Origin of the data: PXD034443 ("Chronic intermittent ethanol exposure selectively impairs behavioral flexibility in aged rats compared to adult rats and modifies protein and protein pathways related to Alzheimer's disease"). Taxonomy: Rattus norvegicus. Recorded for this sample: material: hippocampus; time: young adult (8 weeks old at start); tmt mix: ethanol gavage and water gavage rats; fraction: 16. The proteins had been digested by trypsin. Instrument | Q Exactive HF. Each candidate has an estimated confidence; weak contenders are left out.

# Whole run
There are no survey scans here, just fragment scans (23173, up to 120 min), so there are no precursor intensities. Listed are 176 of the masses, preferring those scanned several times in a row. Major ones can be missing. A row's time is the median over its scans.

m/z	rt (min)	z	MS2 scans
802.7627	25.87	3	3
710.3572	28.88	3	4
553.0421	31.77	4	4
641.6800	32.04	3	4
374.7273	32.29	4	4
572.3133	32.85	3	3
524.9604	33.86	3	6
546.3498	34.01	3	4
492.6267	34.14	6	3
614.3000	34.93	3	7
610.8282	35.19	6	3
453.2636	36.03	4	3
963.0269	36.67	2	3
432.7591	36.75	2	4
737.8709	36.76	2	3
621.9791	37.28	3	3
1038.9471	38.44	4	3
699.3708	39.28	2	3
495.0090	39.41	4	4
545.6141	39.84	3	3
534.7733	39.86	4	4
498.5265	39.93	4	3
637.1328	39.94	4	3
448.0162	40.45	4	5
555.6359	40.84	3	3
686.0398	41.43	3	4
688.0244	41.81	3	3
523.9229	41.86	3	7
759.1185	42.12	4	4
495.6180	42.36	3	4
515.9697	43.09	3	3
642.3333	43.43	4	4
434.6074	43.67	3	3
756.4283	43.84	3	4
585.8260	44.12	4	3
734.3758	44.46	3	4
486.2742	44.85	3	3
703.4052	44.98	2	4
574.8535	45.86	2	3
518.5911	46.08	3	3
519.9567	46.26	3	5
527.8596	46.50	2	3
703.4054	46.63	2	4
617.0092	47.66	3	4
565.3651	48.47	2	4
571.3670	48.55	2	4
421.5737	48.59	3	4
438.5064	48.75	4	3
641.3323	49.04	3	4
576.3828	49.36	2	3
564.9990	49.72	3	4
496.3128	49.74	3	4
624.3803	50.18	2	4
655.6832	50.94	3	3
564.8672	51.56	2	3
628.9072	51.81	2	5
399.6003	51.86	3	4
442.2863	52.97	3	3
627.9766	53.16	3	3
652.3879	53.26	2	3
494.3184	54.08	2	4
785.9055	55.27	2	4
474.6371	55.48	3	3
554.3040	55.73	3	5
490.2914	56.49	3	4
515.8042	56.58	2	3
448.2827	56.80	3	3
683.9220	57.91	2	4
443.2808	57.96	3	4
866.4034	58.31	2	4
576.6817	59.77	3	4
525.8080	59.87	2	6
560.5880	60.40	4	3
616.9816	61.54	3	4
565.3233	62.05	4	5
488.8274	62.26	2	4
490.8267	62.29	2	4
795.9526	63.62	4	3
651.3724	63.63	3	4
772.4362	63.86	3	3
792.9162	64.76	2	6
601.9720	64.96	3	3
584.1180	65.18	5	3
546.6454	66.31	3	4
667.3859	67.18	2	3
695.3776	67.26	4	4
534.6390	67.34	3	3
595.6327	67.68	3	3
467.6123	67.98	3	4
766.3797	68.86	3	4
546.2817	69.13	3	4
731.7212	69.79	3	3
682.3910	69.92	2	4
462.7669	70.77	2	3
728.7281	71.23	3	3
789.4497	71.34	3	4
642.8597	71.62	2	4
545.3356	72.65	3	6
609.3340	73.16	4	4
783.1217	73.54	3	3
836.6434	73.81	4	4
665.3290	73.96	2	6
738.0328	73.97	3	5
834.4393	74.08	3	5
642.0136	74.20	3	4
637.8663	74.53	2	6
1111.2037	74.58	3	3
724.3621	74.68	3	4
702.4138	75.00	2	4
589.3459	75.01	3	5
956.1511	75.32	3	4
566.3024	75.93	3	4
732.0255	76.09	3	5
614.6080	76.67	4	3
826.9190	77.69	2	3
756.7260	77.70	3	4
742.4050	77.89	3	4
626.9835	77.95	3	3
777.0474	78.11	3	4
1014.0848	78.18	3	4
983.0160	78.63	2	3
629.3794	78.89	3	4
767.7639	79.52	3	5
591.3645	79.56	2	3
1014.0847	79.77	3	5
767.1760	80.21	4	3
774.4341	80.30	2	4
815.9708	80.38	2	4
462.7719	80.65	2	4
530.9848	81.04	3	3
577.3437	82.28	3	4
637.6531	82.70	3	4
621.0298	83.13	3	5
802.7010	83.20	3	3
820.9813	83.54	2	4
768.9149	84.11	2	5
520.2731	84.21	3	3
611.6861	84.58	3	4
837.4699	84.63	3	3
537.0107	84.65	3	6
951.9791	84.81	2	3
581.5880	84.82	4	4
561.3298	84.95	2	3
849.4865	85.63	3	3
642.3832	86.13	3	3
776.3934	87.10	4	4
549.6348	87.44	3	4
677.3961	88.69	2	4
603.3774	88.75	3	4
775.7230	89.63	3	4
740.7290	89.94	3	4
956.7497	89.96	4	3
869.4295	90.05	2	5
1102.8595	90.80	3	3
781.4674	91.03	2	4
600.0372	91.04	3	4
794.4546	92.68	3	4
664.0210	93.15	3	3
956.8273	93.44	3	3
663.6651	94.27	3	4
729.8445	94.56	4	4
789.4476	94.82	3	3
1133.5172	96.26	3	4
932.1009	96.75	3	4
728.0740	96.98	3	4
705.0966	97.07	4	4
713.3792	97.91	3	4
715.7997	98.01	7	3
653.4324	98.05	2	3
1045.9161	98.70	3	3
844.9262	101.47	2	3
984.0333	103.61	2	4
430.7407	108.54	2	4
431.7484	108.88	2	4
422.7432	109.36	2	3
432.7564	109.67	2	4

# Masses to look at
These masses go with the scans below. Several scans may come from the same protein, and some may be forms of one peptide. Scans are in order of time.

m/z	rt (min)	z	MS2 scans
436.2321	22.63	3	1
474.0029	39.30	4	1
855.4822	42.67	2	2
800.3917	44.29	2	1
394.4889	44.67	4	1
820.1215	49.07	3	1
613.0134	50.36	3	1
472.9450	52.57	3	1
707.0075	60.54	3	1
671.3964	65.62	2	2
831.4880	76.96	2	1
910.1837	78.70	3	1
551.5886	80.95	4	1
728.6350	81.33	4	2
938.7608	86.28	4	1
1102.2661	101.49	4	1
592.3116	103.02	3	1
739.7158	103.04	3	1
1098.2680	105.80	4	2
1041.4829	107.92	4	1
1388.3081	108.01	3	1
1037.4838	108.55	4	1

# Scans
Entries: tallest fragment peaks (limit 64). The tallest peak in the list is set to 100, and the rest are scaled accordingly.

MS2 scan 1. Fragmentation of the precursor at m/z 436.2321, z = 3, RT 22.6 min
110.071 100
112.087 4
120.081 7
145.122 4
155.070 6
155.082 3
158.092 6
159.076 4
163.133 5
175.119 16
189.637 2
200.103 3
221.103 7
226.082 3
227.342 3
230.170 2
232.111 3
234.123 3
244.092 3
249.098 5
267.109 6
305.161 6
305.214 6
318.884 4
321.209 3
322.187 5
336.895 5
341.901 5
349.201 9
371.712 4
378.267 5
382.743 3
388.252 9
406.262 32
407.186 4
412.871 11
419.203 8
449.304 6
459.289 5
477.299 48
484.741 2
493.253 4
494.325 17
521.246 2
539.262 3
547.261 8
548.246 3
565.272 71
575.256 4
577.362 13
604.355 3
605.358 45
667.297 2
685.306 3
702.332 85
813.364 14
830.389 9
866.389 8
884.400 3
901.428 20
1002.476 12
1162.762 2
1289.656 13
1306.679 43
Ion assignments: {"175.12": "y1 +R", "322.19": "y2 +F", "565.27": "y4 +EN", "702.33": "y5 +H", "830.39": "y6 +Q", "901.43": "y7 +A", "406.26": "b1 +(tmtpro)-T", "477.30": "b2 +A", "605.36": "b3 +Q", "371.71": "b4^2 +H", "493.25": "b6^2 +EN", "158.09": "y1-NH3", "305.16": "y2-NH3", "419.20": "y3-NH3", "547.26": "y4-H2O", "548.25": "y4-NH3", "685.31": "y5-NH3", "813.36": "y6-NH3", "407.19": "y6-NH3^2", "884.40": "y7-NH3", "459.29": "b2-H2O", "484.74": "b6-NH3^2", "378.27": "a1", "449.30": "a2", "577.36": "a3", "1306.68": "precursor", "200.10": "int. AQ", "226.08": "int. EN-H2O", "244.09": "int. EN", "249.10": "int. HE-H2O", "267.11": "int. HE", "110.07": "H immonium", "112.09": "R-NH3 immonium", "120.08": "F immonium", "305.21": "intact tag"}
Best hit: (tmtpro)-TAQHENFR
Reliability: 0.99
Source protein: Ubiquitin carboxyl-terminal hydrolase isozyme L1 (Uchl1, Q00981)

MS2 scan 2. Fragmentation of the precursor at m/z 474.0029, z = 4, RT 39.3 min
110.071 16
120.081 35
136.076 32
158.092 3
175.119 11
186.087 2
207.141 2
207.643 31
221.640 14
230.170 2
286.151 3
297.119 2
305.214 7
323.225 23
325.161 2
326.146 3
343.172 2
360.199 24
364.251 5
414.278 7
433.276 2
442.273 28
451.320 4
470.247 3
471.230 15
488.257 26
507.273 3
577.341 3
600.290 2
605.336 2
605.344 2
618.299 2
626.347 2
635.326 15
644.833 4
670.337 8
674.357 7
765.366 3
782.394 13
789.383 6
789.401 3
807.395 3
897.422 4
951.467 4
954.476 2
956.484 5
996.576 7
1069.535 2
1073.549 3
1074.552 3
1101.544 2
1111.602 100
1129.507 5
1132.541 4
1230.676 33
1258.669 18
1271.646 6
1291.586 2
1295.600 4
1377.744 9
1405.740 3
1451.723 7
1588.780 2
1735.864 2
Ion assignments: {"175.12": "y1 +R", "442.27": "b1 +(tmtpro)-H", "221.64": "b1^2", "1451.72": "b9", "158.09": "y1-NH3", "1074.55": "b6-NH3", "414.28": "a1", "110.07": "H immonium", "136.08": "Y immonium", "305.21": "intact tag"}
Best hit: (tmtpro)-HRC(cam)VAYQMTPLGR
Reliability: 0.60
Source protein: Scaffold protein involved in DNA repair (Spidr, A0A0G2K1R3), if the peptide is right

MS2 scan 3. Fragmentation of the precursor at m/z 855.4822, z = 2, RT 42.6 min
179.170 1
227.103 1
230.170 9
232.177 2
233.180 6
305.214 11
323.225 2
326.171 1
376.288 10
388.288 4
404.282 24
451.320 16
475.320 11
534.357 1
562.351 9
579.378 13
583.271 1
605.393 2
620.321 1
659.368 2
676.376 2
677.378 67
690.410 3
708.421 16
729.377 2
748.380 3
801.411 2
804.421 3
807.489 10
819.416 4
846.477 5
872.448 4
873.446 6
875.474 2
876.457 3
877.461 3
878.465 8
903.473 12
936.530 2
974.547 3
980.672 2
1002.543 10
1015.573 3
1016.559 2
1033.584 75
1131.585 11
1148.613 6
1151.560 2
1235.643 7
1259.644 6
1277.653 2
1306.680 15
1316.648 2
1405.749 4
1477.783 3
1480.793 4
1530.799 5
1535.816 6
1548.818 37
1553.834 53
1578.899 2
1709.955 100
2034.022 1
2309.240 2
Ion assignments: {"451.32": "y1 +K(tmtpro)", "579.38": "y2 +Q", "708.42": "y3 +E", "807.49": "y4 +V", "936.53": "y5 +E", "1033.58": "y6 +P", "1148.61": "y7 +D", "1235.64": "y8 +S", "1306.68": "y9 +A", "404.28": "b1 +(tmtpro)-V", "475.32": "b2 +A", "562.35": "b3 +S", "677.38": "b4 +D", "903.47": "b6 +PE", "1002.54": "b7 +V", "1131.59": "b8 +E", "1259.64": "b9 +Q", "690.41": "y3-H2O", "1015.57": "y6-H2O", "1016.56": "y6-NH3", "659.37": "b4-H2O", "376.29": "a1", "534.36": "a3", "875.47": "a6", "974.55": "a7", "846.48": "precursor-H2O^2", "1709.96": "precursor", "227.10": "int. PE", "326.17": "int. PEV", "583.27": "int. PEVEQ", "305.21": "intact tag"}
Best hit: (tmtpro)-VASDPEVEQK(tmtpro)
Reliability: 0.99
Source protein: Anillin, actin binding protein (Anln, A0A8I6AE50)

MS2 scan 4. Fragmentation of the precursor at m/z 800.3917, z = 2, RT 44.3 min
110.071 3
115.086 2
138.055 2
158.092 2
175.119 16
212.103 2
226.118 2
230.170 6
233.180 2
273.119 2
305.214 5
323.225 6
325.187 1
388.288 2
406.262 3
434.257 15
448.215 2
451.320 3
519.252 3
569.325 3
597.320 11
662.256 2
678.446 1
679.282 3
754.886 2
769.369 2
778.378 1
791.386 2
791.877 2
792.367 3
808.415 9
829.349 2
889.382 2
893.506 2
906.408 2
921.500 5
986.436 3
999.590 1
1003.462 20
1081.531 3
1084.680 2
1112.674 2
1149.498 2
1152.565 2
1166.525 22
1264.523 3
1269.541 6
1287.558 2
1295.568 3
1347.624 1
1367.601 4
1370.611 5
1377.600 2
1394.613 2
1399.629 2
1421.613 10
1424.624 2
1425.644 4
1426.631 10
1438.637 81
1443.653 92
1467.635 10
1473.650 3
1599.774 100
Ion assignments: {"175.12": "y1 +R", "448.22": "y4 +GTD", "519.25": "y5 +A", "679.28": "y6 +C(cam)", "792.37": "y7 +I", "906.41": "y8 +N", "1003.46": "y9 +P", "1166.53": "y10 +Y", "434.26": "b1 +(tmtpro)-E", "597.32": "b2 +Y", "808.42": "b4 +PN", "921.50": "b5 +I", "1081.53": "b6 +C(cam)", "1152.57": "b7 +A", "158.09": "y1-NH3", "273.12": "y2-NH3", "662.26": "y6-NH3", "889.38": "y8-NH3", "986.44": "y9-NH3", "1149.50": "y10-NH3", "406.26": "a1", "569.33": "a2", "893.51": "a5", "791.39": "precursor-H2O^2", "791.88": "precursor-NH3^2", "1599.77": "precursor", "325.19": "int. PNI", "305.21": "intact tag"}
Best hit: (tmtpro)-EYPNIC(cam)AGTDR
Reliability: 0.99
Source protein: Uridine phosphorylase (Upp1, Q499V1)

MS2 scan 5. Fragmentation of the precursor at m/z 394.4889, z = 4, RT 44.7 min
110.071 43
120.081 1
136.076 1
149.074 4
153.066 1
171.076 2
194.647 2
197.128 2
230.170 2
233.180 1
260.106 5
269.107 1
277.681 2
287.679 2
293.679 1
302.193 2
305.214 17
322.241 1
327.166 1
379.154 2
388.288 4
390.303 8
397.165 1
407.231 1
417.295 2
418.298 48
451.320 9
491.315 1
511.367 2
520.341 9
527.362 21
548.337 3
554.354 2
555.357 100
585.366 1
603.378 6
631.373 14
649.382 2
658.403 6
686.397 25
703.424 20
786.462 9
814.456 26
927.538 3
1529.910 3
Ion assignments: none made
Best hit: unassigned

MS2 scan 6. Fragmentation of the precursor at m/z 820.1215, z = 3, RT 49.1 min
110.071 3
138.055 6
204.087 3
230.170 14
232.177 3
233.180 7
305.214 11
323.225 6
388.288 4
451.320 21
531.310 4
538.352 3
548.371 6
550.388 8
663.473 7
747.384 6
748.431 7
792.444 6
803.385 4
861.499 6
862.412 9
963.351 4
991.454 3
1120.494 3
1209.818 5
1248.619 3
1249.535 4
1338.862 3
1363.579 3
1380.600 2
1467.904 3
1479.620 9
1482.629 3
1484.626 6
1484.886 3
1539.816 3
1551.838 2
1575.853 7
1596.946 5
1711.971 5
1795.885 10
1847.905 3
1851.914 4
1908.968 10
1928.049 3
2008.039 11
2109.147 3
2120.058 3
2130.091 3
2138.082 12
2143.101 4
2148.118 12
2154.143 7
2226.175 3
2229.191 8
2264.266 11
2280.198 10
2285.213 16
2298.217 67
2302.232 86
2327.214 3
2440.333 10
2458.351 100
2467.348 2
Ion assignments: {"451.32": "y1 +K(tmtpro)", "550.39": "y2 +V", "663.47": "y3 +L", "1209.82": "y5 +NK(tmtpro)", "1338.86": "y6 +E", "1467.90": "y7 +E", "1596.95": "y8 +E", "1711.97": "y9 +D", "1928.05": "y11 +TD", "531.31": "b2 +(tmtpro)-PE", "747.38": "b4 +TD", "862.41": "b5 +D", "991.45": "b6 +E", "1120.49": "b7 +E", "1249.54": "b8 +E", "1363.58": "b9 +N", "1795.89": "b10 +K(tmtpro)", "1908.97": "b11 +L", "2008.04": "b12 +V", "2458.35": "precursor", "305.21": "intact tag"}
Best hit: (tmtpro)-PETDDEEENK(tmtpro)LVK(tmtpro)
Reliability: 0.99
Source protein: Septin-7 (Septin7, Q9WVC0)

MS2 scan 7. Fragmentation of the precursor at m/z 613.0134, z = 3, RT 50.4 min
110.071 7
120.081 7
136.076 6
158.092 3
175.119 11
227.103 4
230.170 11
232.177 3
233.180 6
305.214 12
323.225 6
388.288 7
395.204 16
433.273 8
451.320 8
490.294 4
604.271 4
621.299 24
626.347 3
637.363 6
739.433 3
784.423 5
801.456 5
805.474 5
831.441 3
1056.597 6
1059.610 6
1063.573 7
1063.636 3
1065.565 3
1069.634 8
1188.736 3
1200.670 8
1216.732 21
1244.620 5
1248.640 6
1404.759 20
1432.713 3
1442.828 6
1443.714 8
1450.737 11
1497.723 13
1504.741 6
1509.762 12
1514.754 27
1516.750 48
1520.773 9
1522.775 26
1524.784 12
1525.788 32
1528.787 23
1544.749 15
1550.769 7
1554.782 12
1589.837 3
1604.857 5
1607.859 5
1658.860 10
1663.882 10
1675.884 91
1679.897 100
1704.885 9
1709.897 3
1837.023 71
Ion assignments: {"175.12": "y1 +R", "395.20": "y3 +YG", "621.30": "y5 +PE", "1200.67": "y7 +FK(tmtpro)", "1404.76": "y9 +GF", "433.27": "b1 +(tmtpro)-Q", "490.29": "b2 +G", "637.36": "b3 +F", "784.42": "b4 +F", "1216.73": "b5 +K(tmtpro)", "1442.83": "b7 +PE", "158.09": "y1-NH3", "604.27": "y5-NH3", "1188.74": "a5", "1837.02": "precursor", "120.08": "F immonium", "136.08": "Y immonium", "305.21": "intact tag"}
Best hit: (tmtpro)-QGFFK(tmtpro)PEYGR
Reliability: 0.99
Source protein: Valine--tRNA ligase (Vars1, Q04462)

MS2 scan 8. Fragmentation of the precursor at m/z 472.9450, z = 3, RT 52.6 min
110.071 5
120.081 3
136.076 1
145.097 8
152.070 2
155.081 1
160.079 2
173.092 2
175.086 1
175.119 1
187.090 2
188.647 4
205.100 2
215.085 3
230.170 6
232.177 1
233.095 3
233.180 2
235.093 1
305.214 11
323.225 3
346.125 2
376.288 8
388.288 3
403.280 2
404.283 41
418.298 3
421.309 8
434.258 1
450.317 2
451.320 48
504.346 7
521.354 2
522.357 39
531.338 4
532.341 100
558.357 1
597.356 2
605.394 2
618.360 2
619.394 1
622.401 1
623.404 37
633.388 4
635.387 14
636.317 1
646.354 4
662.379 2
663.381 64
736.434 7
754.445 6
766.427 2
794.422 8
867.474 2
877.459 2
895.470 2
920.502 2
Ion assignments: {"451.32": "y1 +K(tmtpro)", "522.36": "y2 +A", "623.40": "y3 +T", "754.45": "y4 +M", "404.28": "b1 +(tmtpro)-V", "532.34": "b2 +Q", "663.38": "b3 +M", "794.42": "b4 +M", "895.47": "b5 +T", "605.39": "y3-H2O", "736.43": "y4-H2O", "867.47": "y5-H2O", "646.35": "b3-NH3", "877.46": "b5-H2O", "376.29": "a1", "504.35": "a2", "635.39": "a3", "766.43": "a4", "145.10": "int. TA-CO", "155.08": "int. TA-H2O", "173.09": "int. TA", "205.10": "int. MT-CO", "215.09": "int. MT-H2O", "233.10": "int. MT", "305.21": "intact tag"}
Best hit: (tmtpro)-VQMMTAK(tmtpro)
Reliability: 0.99
Source protein: Calmodulin-1 (Calm1, P0DP29)

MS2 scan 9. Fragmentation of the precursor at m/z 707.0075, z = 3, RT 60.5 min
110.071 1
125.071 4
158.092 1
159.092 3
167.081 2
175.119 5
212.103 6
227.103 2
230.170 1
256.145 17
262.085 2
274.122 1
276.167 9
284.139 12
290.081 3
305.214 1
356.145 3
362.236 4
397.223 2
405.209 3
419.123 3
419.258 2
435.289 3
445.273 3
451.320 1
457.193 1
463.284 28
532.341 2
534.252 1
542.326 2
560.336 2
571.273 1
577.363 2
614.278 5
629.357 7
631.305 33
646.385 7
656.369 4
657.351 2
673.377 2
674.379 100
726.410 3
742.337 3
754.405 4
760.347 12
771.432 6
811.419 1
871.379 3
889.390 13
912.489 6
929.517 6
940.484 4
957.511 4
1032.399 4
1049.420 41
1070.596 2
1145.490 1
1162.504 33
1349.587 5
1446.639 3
Ion assignments: {"175.12": "y1 +R", "276.17": "y2 +T", "405.21": "y3 +E", "534.25": "y4 +E", "631.31": "y5 +P", "760.35": "y6 +E", "889.39": "y7 +E", "1049.42": "y8 +C(cam)", "1162.50": "y9 +L", "362.24": "b1 +(tmtpro)-G", "463.28": "b2 +T", "560.34": "b3 +P", "674.38": "b4 +N", "771.43": "b5 +P", "957.51": "b6 +W", "1070.60": "b7 +L", "158.09": "y1-NH3", "614.28": "y5-NH3", "742.34": "y6-H2O", "871.38": "y7-H2O", "1032.40": "y8-NH3", "445.27": "b2-H2O", "542.33": "b3-H2O", "656.37": "b4-H2O", "657.35": "b4-NH3", "754.41": "b5-NH3", "940.48": "b6-NH3", "435.29": "a2", "532.34": "a3", "646.39": "a4", "929.52": "a6", "212.10": "int. PN", "227.10": "int. EP", "256.15": "int. PW-CO", "262.09": "int. C(cam)E-CO", "274.12": "int. LC(cam)", "284.14": "int. PW", "290.08": "int. C(cam)E", "356.15": "int. EEP", "397.22": "int. PWL", "419.12": "int. C(cam)EE", "457.19": "int. PEET", "159.09": "W immonium", "305.21": "intact tag"}
Best hit: (tmtpro)-GTPNPWLC(cam)EEPEETR
Reliability: 0.99
Source protein: Syntaxin-8 (Stx8, Q9Z2Q7)

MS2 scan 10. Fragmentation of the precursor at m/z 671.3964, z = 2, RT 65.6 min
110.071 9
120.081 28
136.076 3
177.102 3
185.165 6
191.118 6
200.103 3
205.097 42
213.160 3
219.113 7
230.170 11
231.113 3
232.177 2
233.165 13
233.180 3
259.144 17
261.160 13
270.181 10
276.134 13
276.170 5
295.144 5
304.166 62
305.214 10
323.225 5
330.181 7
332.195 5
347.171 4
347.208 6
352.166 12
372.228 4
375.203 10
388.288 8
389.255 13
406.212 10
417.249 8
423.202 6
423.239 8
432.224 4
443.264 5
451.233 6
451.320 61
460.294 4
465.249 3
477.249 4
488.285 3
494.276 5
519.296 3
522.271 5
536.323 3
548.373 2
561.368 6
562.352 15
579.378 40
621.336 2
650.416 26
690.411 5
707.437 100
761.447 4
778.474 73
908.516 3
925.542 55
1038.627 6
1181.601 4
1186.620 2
Ion assignments: {"451.32": "y1 +K(tmtpro)", "579.38": "y2 +Q", "650.42": "y3 +A", "707.44": "y4 +G", "778.47": "y5 +A", "925.54": "y6 +F", "1038.63": "y7 +I", "205.10": "b2 +FG", "304.17": "b3 +V", "417.25": "b4 +I", "561.37": "y2-H2O", "562.35": "y2-NH3", "690.41": "y4-NH3", "761.45": "y5-NH3", "908.52": "y6-NH3", "177.10": "a2", "276.17": "a3", "389.26": "a4", "185.17": "int. VI-CO", "191.12": "int. FA-CO", "200.10": "int. AQ", "213.16": "int. VI", "219.11": "int. FA", "233.17": "int. IF-CO", "261.16": "int. IF", "270.18": "int. GVI", "276.13": "int. FAG", "332.20": "int. IFA", "347.17": "int. FAGA", "120.08": "F immonium", "305.21": "intact tag"}
Best hit: FGVIFAGAQK(tmtpro)
Reliability: 0.99
Source protein: Phosphoserine aminotransferase (Psat1, A0A0G2KAC0)

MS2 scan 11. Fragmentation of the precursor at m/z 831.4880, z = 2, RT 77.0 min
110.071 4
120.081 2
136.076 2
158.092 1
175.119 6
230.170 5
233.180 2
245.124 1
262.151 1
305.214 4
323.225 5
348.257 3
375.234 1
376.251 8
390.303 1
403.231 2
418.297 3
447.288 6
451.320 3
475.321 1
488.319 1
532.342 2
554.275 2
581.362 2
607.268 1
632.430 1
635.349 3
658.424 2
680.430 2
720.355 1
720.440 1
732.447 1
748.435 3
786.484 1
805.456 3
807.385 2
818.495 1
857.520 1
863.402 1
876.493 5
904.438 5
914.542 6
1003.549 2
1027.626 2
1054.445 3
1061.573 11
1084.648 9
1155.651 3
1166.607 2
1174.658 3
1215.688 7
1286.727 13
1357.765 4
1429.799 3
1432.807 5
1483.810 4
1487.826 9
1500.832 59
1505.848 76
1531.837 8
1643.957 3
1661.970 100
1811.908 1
Ion assignments: {"175.12": "y1 +R", "262.15": "y2 +S", "375.23": "y3 +L", "488.32": "y4 +I", "658.42": "y6 +GL", "786.48": "y7 +Q", "857.52": "y8 +A", "914.54": "y9 +G", "1027.63": "y10 +L", "1084.65": "y11 +G", "1215.69": "y12 +M", "1286.73": "y13 +A", "376.25": "b1 +(tmtpro)-A", "447.29": "b2 +A", "635.35": "b4 +MG", "748.44": "b5 +L", "805.46": "b6 +G", "876.49": "b7 +A", "1061.57": "b9 +QG", "1174.66": "b10 +L", "158.09": "y1-NH3", "245.12": "y2-NH3", "348.26": "a1", "720.44": "a5", "1661.97": "precursor", "305.21": "intact tag"}
Best hit: (tmtpro)-AAMGLGAQGLILSR
Reliability: 0.99
Source protein: 2-hydroxyacyl-CoA lyase 2 (Ilvbl, A6K931)

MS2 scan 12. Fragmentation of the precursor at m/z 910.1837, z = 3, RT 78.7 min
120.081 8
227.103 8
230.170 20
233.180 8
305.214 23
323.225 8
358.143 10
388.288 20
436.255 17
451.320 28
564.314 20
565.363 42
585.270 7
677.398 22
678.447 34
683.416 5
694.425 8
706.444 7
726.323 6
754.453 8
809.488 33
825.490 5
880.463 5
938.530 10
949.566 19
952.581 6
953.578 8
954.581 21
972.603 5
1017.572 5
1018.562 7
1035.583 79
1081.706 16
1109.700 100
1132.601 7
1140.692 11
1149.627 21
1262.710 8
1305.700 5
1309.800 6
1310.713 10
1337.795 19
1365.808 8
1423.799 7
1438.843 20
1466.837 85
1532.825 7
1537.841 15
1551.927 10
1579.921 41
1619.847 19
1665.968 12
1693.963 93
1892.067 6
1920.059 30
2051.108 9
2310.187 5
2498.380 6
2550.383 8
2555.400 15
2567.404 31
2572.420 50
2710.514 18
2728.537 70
Ion assignments: {"451.32": "y1 +K(tmtpro)", "565.36": "y2 +N", "678.45": "y3 +L", "809.49": "y4 +M", "938.53": "y5 +E", "1035.58": "y6 +P", "1149.63": "y7 +N", "1262.71": "y8 +I", "1619.85": "y11 +PME", "436.26": "b1 +(tmtpro)-M", "564.31": "b2 +Q", "677.40": "b3 +L", "1109.70": "b4 +K(tmtpro)", "1337.80": "b6 +PM", "1466.84": "b7 +E", "1579.92": "b8 +I", "1693.96": "b9 +N", "1920.06": "b11 +PE", "2051.11": "b12 +M", "1017.57": "y6-H2O", "1018.56": "y6-NH3", "1132.60": "y7-NH3", "1081.71": "a4", "1309.80": "a6", "1438.84": "a7", "1551.93": "a8", "1665.97": "a9", "1892.07": "a11", "2728.54": "precursor", "227.10": "int. PE", "358.14": "int. PME", "585.27": "int. PMEIN", "305.21": "intact tag"}
Best hit: (tmtpro)-MQLK(tmtpro)PMEINPEMLNK(tmtpro)
Reliability: 0.99
Source protein: Ubiquitin carboxyl-terminal hydrolase isozyme L1 (Uchl1, Q00981)

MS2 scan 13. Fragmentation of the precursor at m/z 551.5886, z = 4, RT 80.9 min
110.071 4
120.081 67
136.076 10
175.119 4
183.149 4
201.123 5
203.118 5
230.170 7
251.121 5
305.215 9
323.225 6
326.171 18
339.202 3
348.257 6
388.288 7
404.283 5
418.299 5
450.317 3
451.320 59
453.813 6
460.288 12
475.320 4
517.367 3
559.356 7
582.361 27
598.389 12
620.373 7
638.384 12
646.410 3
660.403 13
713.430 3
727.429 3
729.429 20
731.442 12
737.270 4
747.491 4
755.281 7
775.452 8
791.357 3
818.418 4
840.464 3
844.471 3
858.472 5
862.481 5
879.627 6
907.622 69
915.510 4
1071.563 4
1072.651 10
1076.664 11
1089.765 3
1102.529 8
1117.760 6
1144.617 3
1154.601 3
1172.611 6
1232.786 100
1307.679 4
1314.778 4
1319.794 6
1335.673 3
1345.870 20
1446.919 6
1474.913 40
Ion assignments: {"451.32": "y1 +K(tmtpro)", "582.36": "y2 +M", "729.43": "y3 +F", "858.47": "y4 +E", "475.32": "b2 +(tmtpro)-GL", "907.62": "b3 +K(tmtpro)", "1117.76": "b5 +PL", "1232.79": "b6 +D", "1345.87": "b7 +I", "1474.91": "b8 +E", "840.46": "y4-H2O", "879.63": "a3", "1089.77": "a5", "1446.92": "a8", "326.17": "int. PLD", "120.08": "F immonium", "305.22": "intact tag"}
Best hit: (tmtpro)-GLK(tmtpro)PLDIEFMK(tmtpro)
Reliability: 0.98
Source protein: Septin-7 (Septin7, Q9WVC0)

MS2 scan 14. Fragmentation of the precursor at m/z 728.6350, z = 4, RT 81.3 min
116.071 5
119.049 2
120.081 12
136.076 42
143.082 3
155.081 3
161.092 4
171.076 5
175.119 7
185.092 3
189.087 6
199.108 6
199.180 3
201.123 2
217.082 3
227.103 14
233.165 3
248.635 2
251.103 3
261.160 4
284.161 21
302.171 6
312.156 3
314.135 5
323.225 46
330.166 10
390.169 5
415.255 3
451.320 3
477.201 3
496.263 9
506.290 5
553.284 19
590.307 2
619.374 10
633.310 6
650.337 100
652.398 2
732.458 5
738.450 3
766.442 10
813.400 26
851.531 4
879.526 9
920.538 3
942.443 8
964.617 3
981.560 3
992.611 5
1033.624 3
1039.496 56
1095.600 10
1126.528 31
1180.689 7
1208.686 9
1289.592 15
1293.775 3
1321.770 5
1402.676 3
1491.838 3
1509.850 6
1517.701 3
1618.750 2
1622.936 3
Ion assignments: {"175.12": "y1 +R", "496.26": "y4 +PSH", "248.64": "y4^2", "553.28": "y5 +G", "650.34": "y6 +P", "813.40": "y7 +Y", "942.44": "y8 +E", "1039.50": "y9 +P", "1126.53": "y10 +S", "1289.59": "y11 +Y", "1402.68": "y12 +L", "1517.70": "y13 +D", "1618.75": "y14 +T", "920.54": "b6", "1033.62": "b7 +L", "1180.69": "b8 +F", "1293.78": "b9 +L", "1509.85": "b11 +TD", "1622.94": "b12 +L", "633.31": "y6-NH3", "1491.84": "b11-H2O", "155.08": "int. PG", "185.09": "int. SP", "189.09": "int. TD-CO", "199.11": "int. PE-CO", "201.12": "int. SL", "217.08": "int. TD", "227.10": "int. PE", "233.17": "int. LF-CO", "251.10": "int. YS", "261.16": "int. LF", "312.16": "int. LTD-H2O", "314.14": "int. SPE", "330.17": "int. LTD", "390.17": "int. PEY", "477.20": "int. YSPE", "120.08": "F immonium", "136.08": "Y immonium"}
Best hit: (tmtpro)-STLINSLFLTDLYSPEYPGPSHR
Reliability: 0.99
Source protein: Septin-7 (Septin7, Q9WVC0)

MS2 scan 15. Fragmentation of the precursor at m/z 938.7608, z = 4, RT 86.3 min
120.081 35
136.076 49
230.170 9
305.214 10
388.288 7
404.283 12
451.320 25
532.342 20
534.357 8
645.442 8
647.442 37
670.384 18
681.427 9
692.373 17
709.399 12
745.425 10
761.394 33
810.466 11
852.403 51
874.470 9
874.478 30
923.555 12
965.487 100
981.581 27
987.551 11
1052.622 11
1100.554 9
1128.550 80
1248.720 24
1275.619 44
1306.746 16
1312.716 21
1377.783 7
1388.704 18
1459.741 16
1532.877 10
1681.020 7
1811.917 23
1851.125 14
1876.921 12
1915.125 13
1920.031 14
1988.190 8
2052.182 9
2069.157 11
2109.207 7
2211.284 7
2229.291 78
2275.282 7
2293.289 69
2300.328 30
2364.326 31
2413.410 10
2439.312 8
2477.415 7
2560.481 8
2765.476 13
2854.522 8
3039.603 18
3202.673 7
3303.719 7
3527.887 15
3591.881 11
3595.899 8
Ion assignments: {"451.32": "y1 +K(tmtpro)", "745.43": "y3 +FM(ox)", "874.47": "y4 +E", "987.55": "y5 +I", "1312.72": "y8 +PLD", "1915.13": "y11 +GLK(tmtpro)", "2052.18": "y12 +H", "2109.21": "y13 +G", "2293.29": "y15 +PS", "2364.33": "y16 +A", "2477.42": "y17 +I", "404.28": "b1 +(tmtpro)-V", "532.34": "b2 +Q", "692.37": "b3 +C(cam)", "852.40": "b4 +C(cam)", "965.49": "b5 +L", "1128.55": "b6 +Y", "1275.62": "b7 +F", "1388.70": "b8 +I", "1459.74": "b9 +A", "2765.48": "b19", "534.36": "y2-CH4SO", "681.43": "y3-CH4SO", "810.47": "y4-CH4SO", "923.56": "y5-CH4SO", "1248.72": "y8-CH4SO", "1681.02": "y9-CH4SO", "1851.13": "y11-CH4SO", "1988.19": "y12-CH4SO", "2229.29": "y15-CH4SO", "2275.28": "y15-H2O", "2300.33": "y16-CH4SO", "2413.41": "y17-CH4SO", "2560.48": "y18-CH4SO", "3202.67": "y22-H2O", "1876.92": "b14-H2O", "1100.55": "a6", "120.08": "F immonium", "136.08": "Y immonium", "305.21": "intact tag"}
Best hit: (tmtpro)-VQC(cam)C(cam)LYFIAPSGHGLK(tmtpro)PLDIEFM(ox)K(tmtpro)
Reliability: 0.99
Source protein: Septin-7 (Septin7, Q9WVC0)

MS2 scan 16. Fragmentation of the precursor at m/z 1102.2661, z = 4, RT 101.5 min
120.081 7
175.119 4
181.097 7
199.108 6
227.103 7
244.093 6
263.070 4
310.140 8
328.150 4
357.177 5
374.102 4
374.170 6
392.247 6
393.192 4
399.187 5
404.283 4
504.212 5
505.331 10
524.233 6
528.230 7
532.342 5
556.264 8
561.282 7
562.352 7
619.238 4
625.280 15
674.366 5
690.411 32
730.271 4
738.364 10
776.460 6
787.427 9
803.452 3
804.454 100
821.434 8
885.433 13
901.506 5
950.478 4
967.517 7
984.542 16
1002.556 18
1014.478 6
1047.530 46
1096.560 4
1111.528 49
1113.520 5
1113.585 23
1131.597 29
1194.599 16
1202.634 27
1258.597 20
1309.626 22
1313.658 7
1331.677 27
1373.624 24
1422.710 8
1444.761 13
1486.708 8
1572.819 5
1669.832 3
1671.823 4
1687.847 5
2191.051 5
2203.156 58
Ion assignments: {"175.12": "y1 +R", "393.19": "y3 +M(ox)A", "524.23": "y4 +M", "625.28": "y5 +T", "738.36": "y6 +L", "885.43": "y7 +F", "1014.48": "y8 +E", "1111.53": "y9 +P", "556.26": "y9^2", "1258.60": "y10 +F", "1373.62": "y11 +D", "1486.71": "y12 +I", "392.25": "b1 +(tmtpro)-S", "505.33": "b2 +L", "562.35": "b3 +G", "690.41": "b4 +Q", "804.45": "b5 +N", "901.51": "b6 +P", "1002.56": "b7 +T", "1131.60": "b8 +E", "1202.63": "b9 +A", "1331.68": "b10 +E", "1444.76": "b11 +L", "1572.82": "b12 +Q", "1687.85": "b13 +D", "2191.05": "b17", "561.28": "y5-CH4SO", "674.37": "y6-CH4SO", "821.43": "y7-CH4SO", "950.48": "y8-CH4SO", "1047.53": "y9-CH4SO", "1194.60": "y10-CH4SO", "1309.63": "y11-CH4SO", "1422.71": "y12-CH4SO", "787.43": "b5-NH3", "984.54": "b7-H2O", "1113.59": "b8-H2O", "1313.66": "b10-H2O", "1669.83": "b13-H2O", "776.46": "a5", "181.10": "int. PT-H2O", "199.11": "int. PT", "227.10": "int. PE", "244.09": "int. QD", "263.07": "int. DM(ox)", "310.14": "int. PTE-H2O", "328.15": "int. PTE", "357.18": "int. LQD", "374.17": "int. FPE", "399.19": "int. PTEA", "504.21": "int. LQDM(ox)", "528.23": "int. PTEAE", "120.08": "F immonium"}
Best hit: (tmtpro)-SLGQNPTEAELQDM(ox)INEVDADGNGTIDFPEFLTMM(ox)AR
Reliability: 0.95
Source protein: Calmodulin-1 (Calm1, P0DP29)

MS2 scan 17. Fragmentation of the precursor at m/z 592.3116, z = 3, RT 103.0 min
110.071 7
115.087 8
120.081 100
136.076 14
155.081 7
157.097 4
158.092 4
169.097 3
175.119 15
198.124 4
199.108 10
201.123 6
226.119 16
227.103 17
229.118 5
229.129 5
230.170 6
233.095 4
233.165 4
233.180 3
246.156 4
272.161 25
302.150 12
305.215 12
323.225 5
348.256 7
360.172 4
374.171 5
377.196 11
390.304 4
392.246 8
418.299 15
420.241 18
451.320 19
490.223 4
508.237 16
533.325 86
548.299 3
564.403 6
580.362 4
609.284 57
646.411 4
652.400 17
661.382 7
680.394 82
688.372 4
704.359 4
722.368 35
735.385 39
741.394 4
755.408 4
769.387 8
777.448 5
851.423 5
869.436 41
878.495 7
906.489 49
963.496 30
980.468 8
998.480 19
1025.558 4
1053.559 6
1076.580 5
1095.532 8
Ion assignments: {"175.12": "y1 +R", "246.16": "y2 +A", "377.20": "y3 +M", "508.24": "y4 +M", "609.28": "y5 +T", "722.37": "y6 +L", "869.44": "y7 +F", "998.48": "y8 +E", "1095.53": "y9 +P", "418.30": "b1 +(tmtpro)-I", "533.33": "b2 +D", "680.39": "b3 +F", "777.45": "b4 +P", "906.49": "b5 +E", "1053.56": "b6 +F", "158.09": "y1-NH3", "229.13": "y2-NH3", "360.17": "y3-NH3", "490.22": "y4-H2O", "704.36": "y6-H2O", "851.42": "y7-H2O", "980.47": "y8-H2O", "390.30": "a1", "652.40": "a3", "878.50": "a5", "1025.56": "a6", "199.11": "int. PE-CO", "227.10": "int. PE", "233.10": "int. TM", "374.17": "int. FPE", "120.08": "F immonium", "305.22": "intact tag"}
Best hit: (tmtpro)-IDFPEFLTMMAR
Reliability: 0.99
Source protein: Calmodulin-1 (Calm1, P0DP29)

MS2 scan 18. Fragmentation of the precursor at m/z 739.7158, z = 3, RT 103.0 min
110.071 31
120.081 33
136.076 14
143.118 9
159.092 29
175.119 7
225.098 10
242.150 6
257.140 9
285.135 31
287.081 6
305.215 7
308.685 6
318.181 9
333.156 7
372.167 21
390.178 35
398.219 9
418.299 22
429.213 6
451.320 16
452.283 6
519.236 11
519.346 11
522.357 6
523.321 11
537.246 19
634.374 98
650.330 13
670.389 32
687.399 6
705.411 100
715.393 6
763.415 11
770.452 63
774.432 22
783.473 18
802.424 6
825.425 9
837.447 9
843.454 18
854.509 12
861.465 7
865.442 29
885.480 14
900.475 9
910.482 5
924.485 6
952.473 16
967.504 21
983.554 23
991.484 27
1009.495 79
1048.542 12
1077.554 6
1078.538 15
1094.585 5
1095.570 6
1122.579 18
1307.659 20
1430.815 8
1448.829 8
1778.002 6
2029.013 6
Ion assignments: {"390.18": "y3 +HSF", "537.25": "y4 +F", "650.33": "y5 +I", "763.42": "y6 +L", "910.48": "y7 +F", "967.50": "y8 +G", "1095.57": "y9 +Q", "418.30": "b1 +(tmtpro)-L", "519.35": "b2 +T", "634.37": "b3 +D", "705.41": "b4 +A", "865.44": "b5 +C(cam)", "952.47": "b6 +S", "1009.50": "b7 +G", "1122.58": "b8 +L", "1307.66": "b10 +QG", "372.17": "y3-H2O", "519.24": "y4-H2O", "1077.55": "y9-H2O", "1078.54": "y9-NH3", "687.40": "b4-H2O", "991.48": "b7-H2O", "837.45": "a5", "924.49": "a6", "1094.59": "a8", "225.10": "int. HS", "242.15": "int. LQ", "257.14": "int. FH-CO", "285.14": "int. FH", "318.18": "int. GFL", "333.16": "int. QGF", "398.22": "int. IFH", "110.07": "H immonium", "120.08": "F immonium", "305.22": "intact tag"}
Best hit: (tmtpro)-LTDAC(cam)SGLQGFLIFHSF
Reliability: 0.99
Source protein: Tubulin alpha-8 chain (Tuba8, Q6AY56)

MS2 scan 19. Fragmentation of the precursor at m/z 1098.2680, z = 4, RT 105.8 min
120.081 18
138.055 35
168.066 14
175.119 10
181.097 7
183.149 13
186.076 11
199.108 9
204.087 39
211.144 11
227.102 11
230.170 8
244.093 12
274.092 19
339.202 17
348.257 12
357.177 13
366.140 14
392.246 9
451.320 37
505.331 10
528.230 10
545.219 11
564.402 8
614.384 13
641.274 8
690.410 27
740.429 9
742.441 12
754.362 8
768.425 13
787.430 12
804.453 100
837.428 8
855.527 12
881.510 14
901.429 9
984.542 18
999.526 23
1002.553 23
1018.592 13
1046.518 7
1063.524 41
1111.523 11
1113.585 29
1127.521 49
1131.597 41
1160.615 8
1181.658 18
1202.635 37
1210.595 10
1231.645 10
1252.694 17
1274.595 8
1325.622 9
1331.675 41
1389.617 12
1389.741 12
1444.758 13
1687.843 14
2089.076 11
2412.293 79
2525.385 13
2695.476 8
Ion assignments: {"175.12": "y1 +R", "1111.52": "y9", "392.25": "b1 +(tmtpro)-S", "505.33": "b2 +L", "690.41": "b4 +GQ", "804.45": "b5 +N", "1002.55": "b7 +PT", "1131.60": "b8 +E", "1202.64": "b9 +A", "1331.68": "b10 +E", "1444.76": "b11 +L", "1687.84": "b13 +QD", "787.43": "b5-NH3", "984.54": "b7-H2O", "1113.59": "b8-H2O", "244.09": "int. ADG", "357.18": "int. LQD", "528.23": "int. PTEAE", "120.08": "F immonium"}
Best hit: (tmtpro)-SLGQNPTEAELQDMINEVDADGNGTIDFPEFLTM(ox)MAR
Reliability: 0.45
Alternatives: (tmtpro)-SLGQNPTEAELQDMINEVDADGNGTIDFPEFLTMM(ox)AR 0.45
Source protein: Calmodulin-1 (Calm1, P0DP29)

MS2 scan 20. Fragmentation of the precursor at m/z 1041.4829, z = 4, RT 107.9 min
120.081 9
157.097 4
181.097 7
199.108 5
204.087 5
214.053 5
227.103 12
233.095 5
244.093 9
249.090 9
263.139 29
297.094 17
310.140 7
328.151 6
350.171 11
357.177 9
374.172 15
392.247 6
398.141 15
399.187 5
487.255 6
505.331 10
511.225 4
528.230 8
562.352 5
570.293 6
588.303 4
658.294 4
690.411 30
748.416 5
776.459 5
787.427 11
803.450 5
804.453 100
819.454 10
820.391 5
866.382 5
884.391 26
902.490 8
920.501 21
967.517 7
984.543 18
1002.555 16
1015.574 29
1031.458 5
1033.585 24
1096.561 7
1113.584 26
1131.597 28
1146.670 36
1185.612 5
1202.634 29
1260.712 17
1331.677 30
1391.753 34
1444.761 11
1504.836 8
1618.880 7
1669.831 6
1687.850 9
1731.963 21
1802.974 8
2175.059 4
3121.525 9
Against scan 16, the neutral mass is about 243.13 Da lighter. Recurring here: scan 16's b4, b5, b7, b8, b9, b10, b11 and b13.
Ion assignments: {"297.09": "y2 +M(ox)M", "398.14": "y3 +T", "511.23": "y4 +L", "658.29": "y5 +F", "884.39": "y7 +PE", "1031.46": "y8 +F", "392.25": "b1 +(tmtpro)-S", "505.33": "b2 +L", "562.35": "b3 +G", "690.41": "b4 +Q", "804.45": "b5 +N", "1002.56": "b7 +PT", "1131.60": "b8 +E", "1202.63": "b9 +A", "1331.68": "b10 +E", "1444.76": "b11 +L", "1687.85": "b13 +QD", "2175.06": "b17", "233.10": "y2-CH4SO", "820.39": "y7-CH4SO", "866.38": "y7-H2O", "787.43": "b5-NH3", "984.54": "b7-H2O", "1113.58": "b8-H2O", "1185.61": "b9-NH3", "1669.83": "b13-H2O", "776.46": "a5", "181.10": "int. PT-H2O", "199.11": "int. PT", "227.10": "int. PE", "244.09": "int. QD", "249.09": "int. TM(ox)", "310.14": "int. PTE-H2O", "328.15": "int. PTE", "357.18": "int. LQD", "374.17": "int. FPE", "399.19": "int. PTEA", "487.26": "int. PEFL", "528.23": "int. PTEAE", "588.30": "int. PEFLT", "120.08": "F immonium"}
Best hit: (tmtpro)-SLGQNPTEAELQDMINEVDADGNGTIDFPEFLTM(ox)M
Reliability: 0.65
Alternatives: (tmtpro)-SLGQNPTEAELQDMINEVDADGNGTIDFPEFLTMM(ox) 0.35
Source protein: Calmodulin-1 (Calm1, P0DP29)

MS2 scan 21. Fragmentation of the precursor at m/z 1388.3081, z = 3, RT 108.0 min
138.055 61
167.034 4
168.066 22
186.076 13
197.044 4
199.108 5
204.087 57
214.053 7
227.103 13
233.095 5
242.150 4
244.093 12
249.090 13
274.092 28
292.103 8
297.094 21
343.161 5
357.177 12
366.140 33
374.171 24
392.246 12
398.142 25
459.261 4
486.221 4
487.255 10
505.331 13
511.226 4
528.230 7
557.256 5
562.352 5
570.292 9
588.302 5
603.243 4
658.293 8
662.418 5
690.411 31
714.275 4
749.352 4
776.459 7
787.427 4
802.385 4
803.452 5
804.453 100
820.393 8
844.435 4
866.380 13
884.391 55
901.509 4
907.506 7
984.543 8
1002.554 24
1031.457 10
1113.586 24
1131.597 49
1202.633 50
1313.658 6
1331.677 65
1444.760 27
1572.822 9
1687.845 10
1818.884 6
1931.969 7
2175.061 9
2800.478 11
Relative to scan 16, this peptide measures about 243.13 Da lighter. Recurring here: that scan's b6, b7, b8, b9, b10, b11, b12 and b13.
Ion assignments: {"297.09": "y2 +MM(ox)", "398.14": "y3 +T", "511.23": "y4 +L", "658.29": "y5 +F", "884.39": "y7 +PE", "1031.46": "y8 +F", "392.25": "b1 +(tmtpro)-S", "505.33": "b2 +L", "562.35": "b3 +G", "690.41": "b4 +Q", "804.45": "b5 +N", "901.51": "b6 +P", "1002.55": "b7 +T", "1131.60": "b8 +E", "1202.63": "b9 +A", "1331.68": "b10 +E", "1444.76": "b11 +L", "1572.82": "b12 +Q", "1687.85": "b13 +D", "1818.88": "b14 +M", "1931.97": "b15 +I", "2175.06": "b17 +NE", "233.10": "y2-CH4SO", "820.39": "y7-CH4SO", "866.38": "y7-H2O", "787.43": "b5-NH3", "984.54": "b7-H2O", "1113.59": "b8-H2O", "1313.66": "b10-H2O", "662.42": "a4", "776.46": "a5", "199.11": "int. PT", "227.10": "int. PE", "242.15": "int. LQ", "244.09": "int. QD", "343.16": "int. NEV", "357.18": "int. LQD", "374.17": "int. FPE", "486.22": "int. ELQD", "487.26": "int. PEFL", "528.23": "int. PTEAE", "588.30": "int. PEFLT"}
Best hit: (tmtpro)-SLGQNPTEAELQDMINEVDADGNGTIDFPEFLTMM(ox)
Reliability: 0.75
Alternatives: (tmtpro)-SLGQNPTEAELQDMINEVDADGNGTIDFPEFLTM(ox)M 0.20
Source protein: Calmodulin-1 (Calm1, P0DP29)

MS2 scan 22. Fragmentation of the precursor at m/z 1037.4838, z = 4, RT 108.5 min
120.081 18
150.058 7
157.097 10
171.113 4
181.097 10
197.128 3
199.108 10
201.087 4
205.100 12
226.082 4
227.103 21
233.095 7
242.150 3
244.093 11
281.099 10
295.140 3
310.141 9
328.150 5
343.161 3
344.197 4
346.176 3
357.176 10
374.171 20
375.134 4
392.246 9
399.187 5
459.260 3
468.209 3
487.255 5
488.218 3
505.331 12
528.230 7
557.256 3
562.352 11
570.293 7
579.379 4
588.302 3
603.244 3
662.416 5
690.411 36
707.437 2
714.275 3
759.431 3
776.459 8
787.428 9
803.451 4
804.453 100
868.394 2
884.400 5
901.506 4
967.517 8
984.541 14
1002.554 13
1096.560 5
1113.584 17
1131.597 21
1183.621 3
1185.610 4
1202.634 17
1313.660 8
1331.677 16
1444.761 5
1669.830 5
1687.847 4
Compared with scan 16, the neutral mass is about 259.13 Da lighter. The peaks in common include that scan's b5, b6, b7, b8, b9, b10, b11 and b13.
Ion assignments: {"150.06": "y1 +M", "281.10": "y2 +M", "868.39": "y7", "392.25": "b1 +(tmtpro)-S", "505.33": "b2 +L", "562.35": "b3 +G", "690.41": "b4 +Q", "804.45": "b5 +N", "901.51": "b6 +P", "1002.55": "b7 +T", "1131.60": "b8 +E", "1202.63": "b9 +A", "1331.68": "b10 +E", "1444.76": "b11 +L", "1687.85": "b13 +QD", "787.43": "b5-NH3", "984.54": "b7-H2O", "1113.58": "b8-H2O", "1185.61": "b9-NH3", "1313.66": "b10-H2O", "1669.83": "b13-H2O", "662.42": "a4", "776.46": "a5", "171.11": "int. LG", "181.10": "int. PT-H2O", "199.11": "int. PT", "201.09": "int. EA", "205.10": "int. TM-CO", "227.10": "int. PE", "233.10": "int. TM", "242.15": "int. LQ", "244.09": "int. QD", "310.14": "int. PTE-H2O", "328.15": "int. PTE", "343.16": "int. NEV", "357.18": "int. LQD", "374.17": "int. FPE", "375.13": "int. QDM", "399.19": "int. PTEA", "487.26": "int. PEFL", "488.22": "int. LQDM", "528.23": "int. PTEAE", "588.30": "int. PEFLT", "120.08": "F immonium"}
Best hit: (tmtpro)-SLGQNPTEAELQDMINEVDADGNGTIDFPEFLTMM
Reliability: 0.90
Source protein: Calmodulin-1 (Calm1, P0DP29)

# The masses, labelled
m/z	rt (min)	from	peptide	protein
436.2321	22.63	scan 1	(tmtpro)-TAQHENFR	Uchl1
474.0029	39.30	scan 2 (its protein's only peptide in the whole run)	(tmtpro)-HRC(cam)VAYQMTPLGR (uncertain)	Spidr, if the peptide is right (rests on one peptide)
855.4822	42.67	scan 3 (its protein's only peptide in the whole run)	(tmtpro)-VASDPEVEQK(tmtpro)	Anln (rests on one peptide)
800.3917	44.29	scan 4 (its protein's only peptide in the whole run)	(tmtpro)-EYPNIC(cam)AGTDR	Upp1 (rests on one peptide)
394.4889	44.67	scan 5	not assigned	-
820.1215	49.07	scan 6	(tmtpro)-PETDDEEENK(tmtpro)LVK(tmtpro)	Septin7
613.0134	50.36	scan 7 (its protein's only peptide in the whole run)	(tmtpro)-QGFFK(tmtpro)PEYGR	Vars1 (rests on one peptide)
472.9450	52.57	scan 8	(tmtpro)-VQMMTAK(tmtpro)	Calm1
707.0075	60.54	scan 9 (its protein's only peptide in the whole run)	(tmtpro)-GTPNPWLC(cam)EEPEETR	Stx8 (rests on one peptide)
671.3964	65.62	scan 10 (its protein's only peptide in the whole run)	FGVIFAGAQK(tmtpro)	Psat1 (rests on one peptide)
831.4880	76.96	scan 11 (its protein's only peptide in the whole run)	(tmtpro)-AAMGLGAQGLILSR	Ilvbl (rests on one peptide)
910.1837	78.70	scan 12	(tmtpro)-MQLK(tmtpro)PMEINPEMLNK(tmtpro)	Uchl1
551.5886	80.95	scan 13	(tmtpro)-GLK(tmtpro)PLDIEFMK(tmtpro)	Septin7
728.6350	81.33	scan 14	(tmtpro)-STLINSLFLTDLYSPEYPGPSHR	Septin7
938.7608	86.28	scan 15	(tmtpro)-VQC(cam)C(cam)LYFIAPSGHGLK(tmtpro)PLDIEFM(ox)K(tmtpro)	Septin7
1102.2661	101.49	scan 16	(tmtpro)-SLGQNPTEAELQDM(ox)INEVDADGNGTIDFPEFLTMM(ox)AR	Calm1
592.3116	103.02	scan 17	(tmtpro)-IDFPEFLTMMAR	Calm1
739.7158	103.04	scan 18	(tmtpro)-LTDAC(cam)SGLQGFLIFHSF	Tuba8
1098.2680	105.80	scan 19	(tmtpro)-SLGQNPTEAELQDMINEVDADGNGTIDFPEFLTM(ox)MAR (site uncertain)	Calm1
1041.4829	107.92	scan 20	(tmtpro)-SLGQNPTEAELQDMINEVDADGNGTIDFPEFLTM(ox)M (site uncertain)	Calm1
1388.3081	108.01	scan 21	(tmtpro)-SLGQNPTEAELQDMINEVDADGNGTIDFPEFLTMM(ox) (site uncertain)	Calm1
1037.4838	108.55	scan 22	(tmtpro)-SLGQNPTEAELQDMINEVDADGNGTIDFPEFLTMM	Calm1

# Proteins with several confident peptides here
- Scans 1 and 12: 2 peptides of Ubiquitin carboxyl-terminal hydrolase isozyme L1 (Uchl1, Q00981). These scans cover residues 1-15 and 56-63 of its 223 residues.
- Scans 6, 13, 14 and 15: 4 peptides of Septin-7 (Septin7, Q9WVC0). These scans cover residues 63-85, 157-180 and 225-237 of its 436 residues.
- Scans 8, 16, 17, 19, 20, 21 and 22: 4 peptides of Calmodulin-1 (Calm1, P0DP29). These scans cover residues 39-75 and 143-149 of its 149 residues.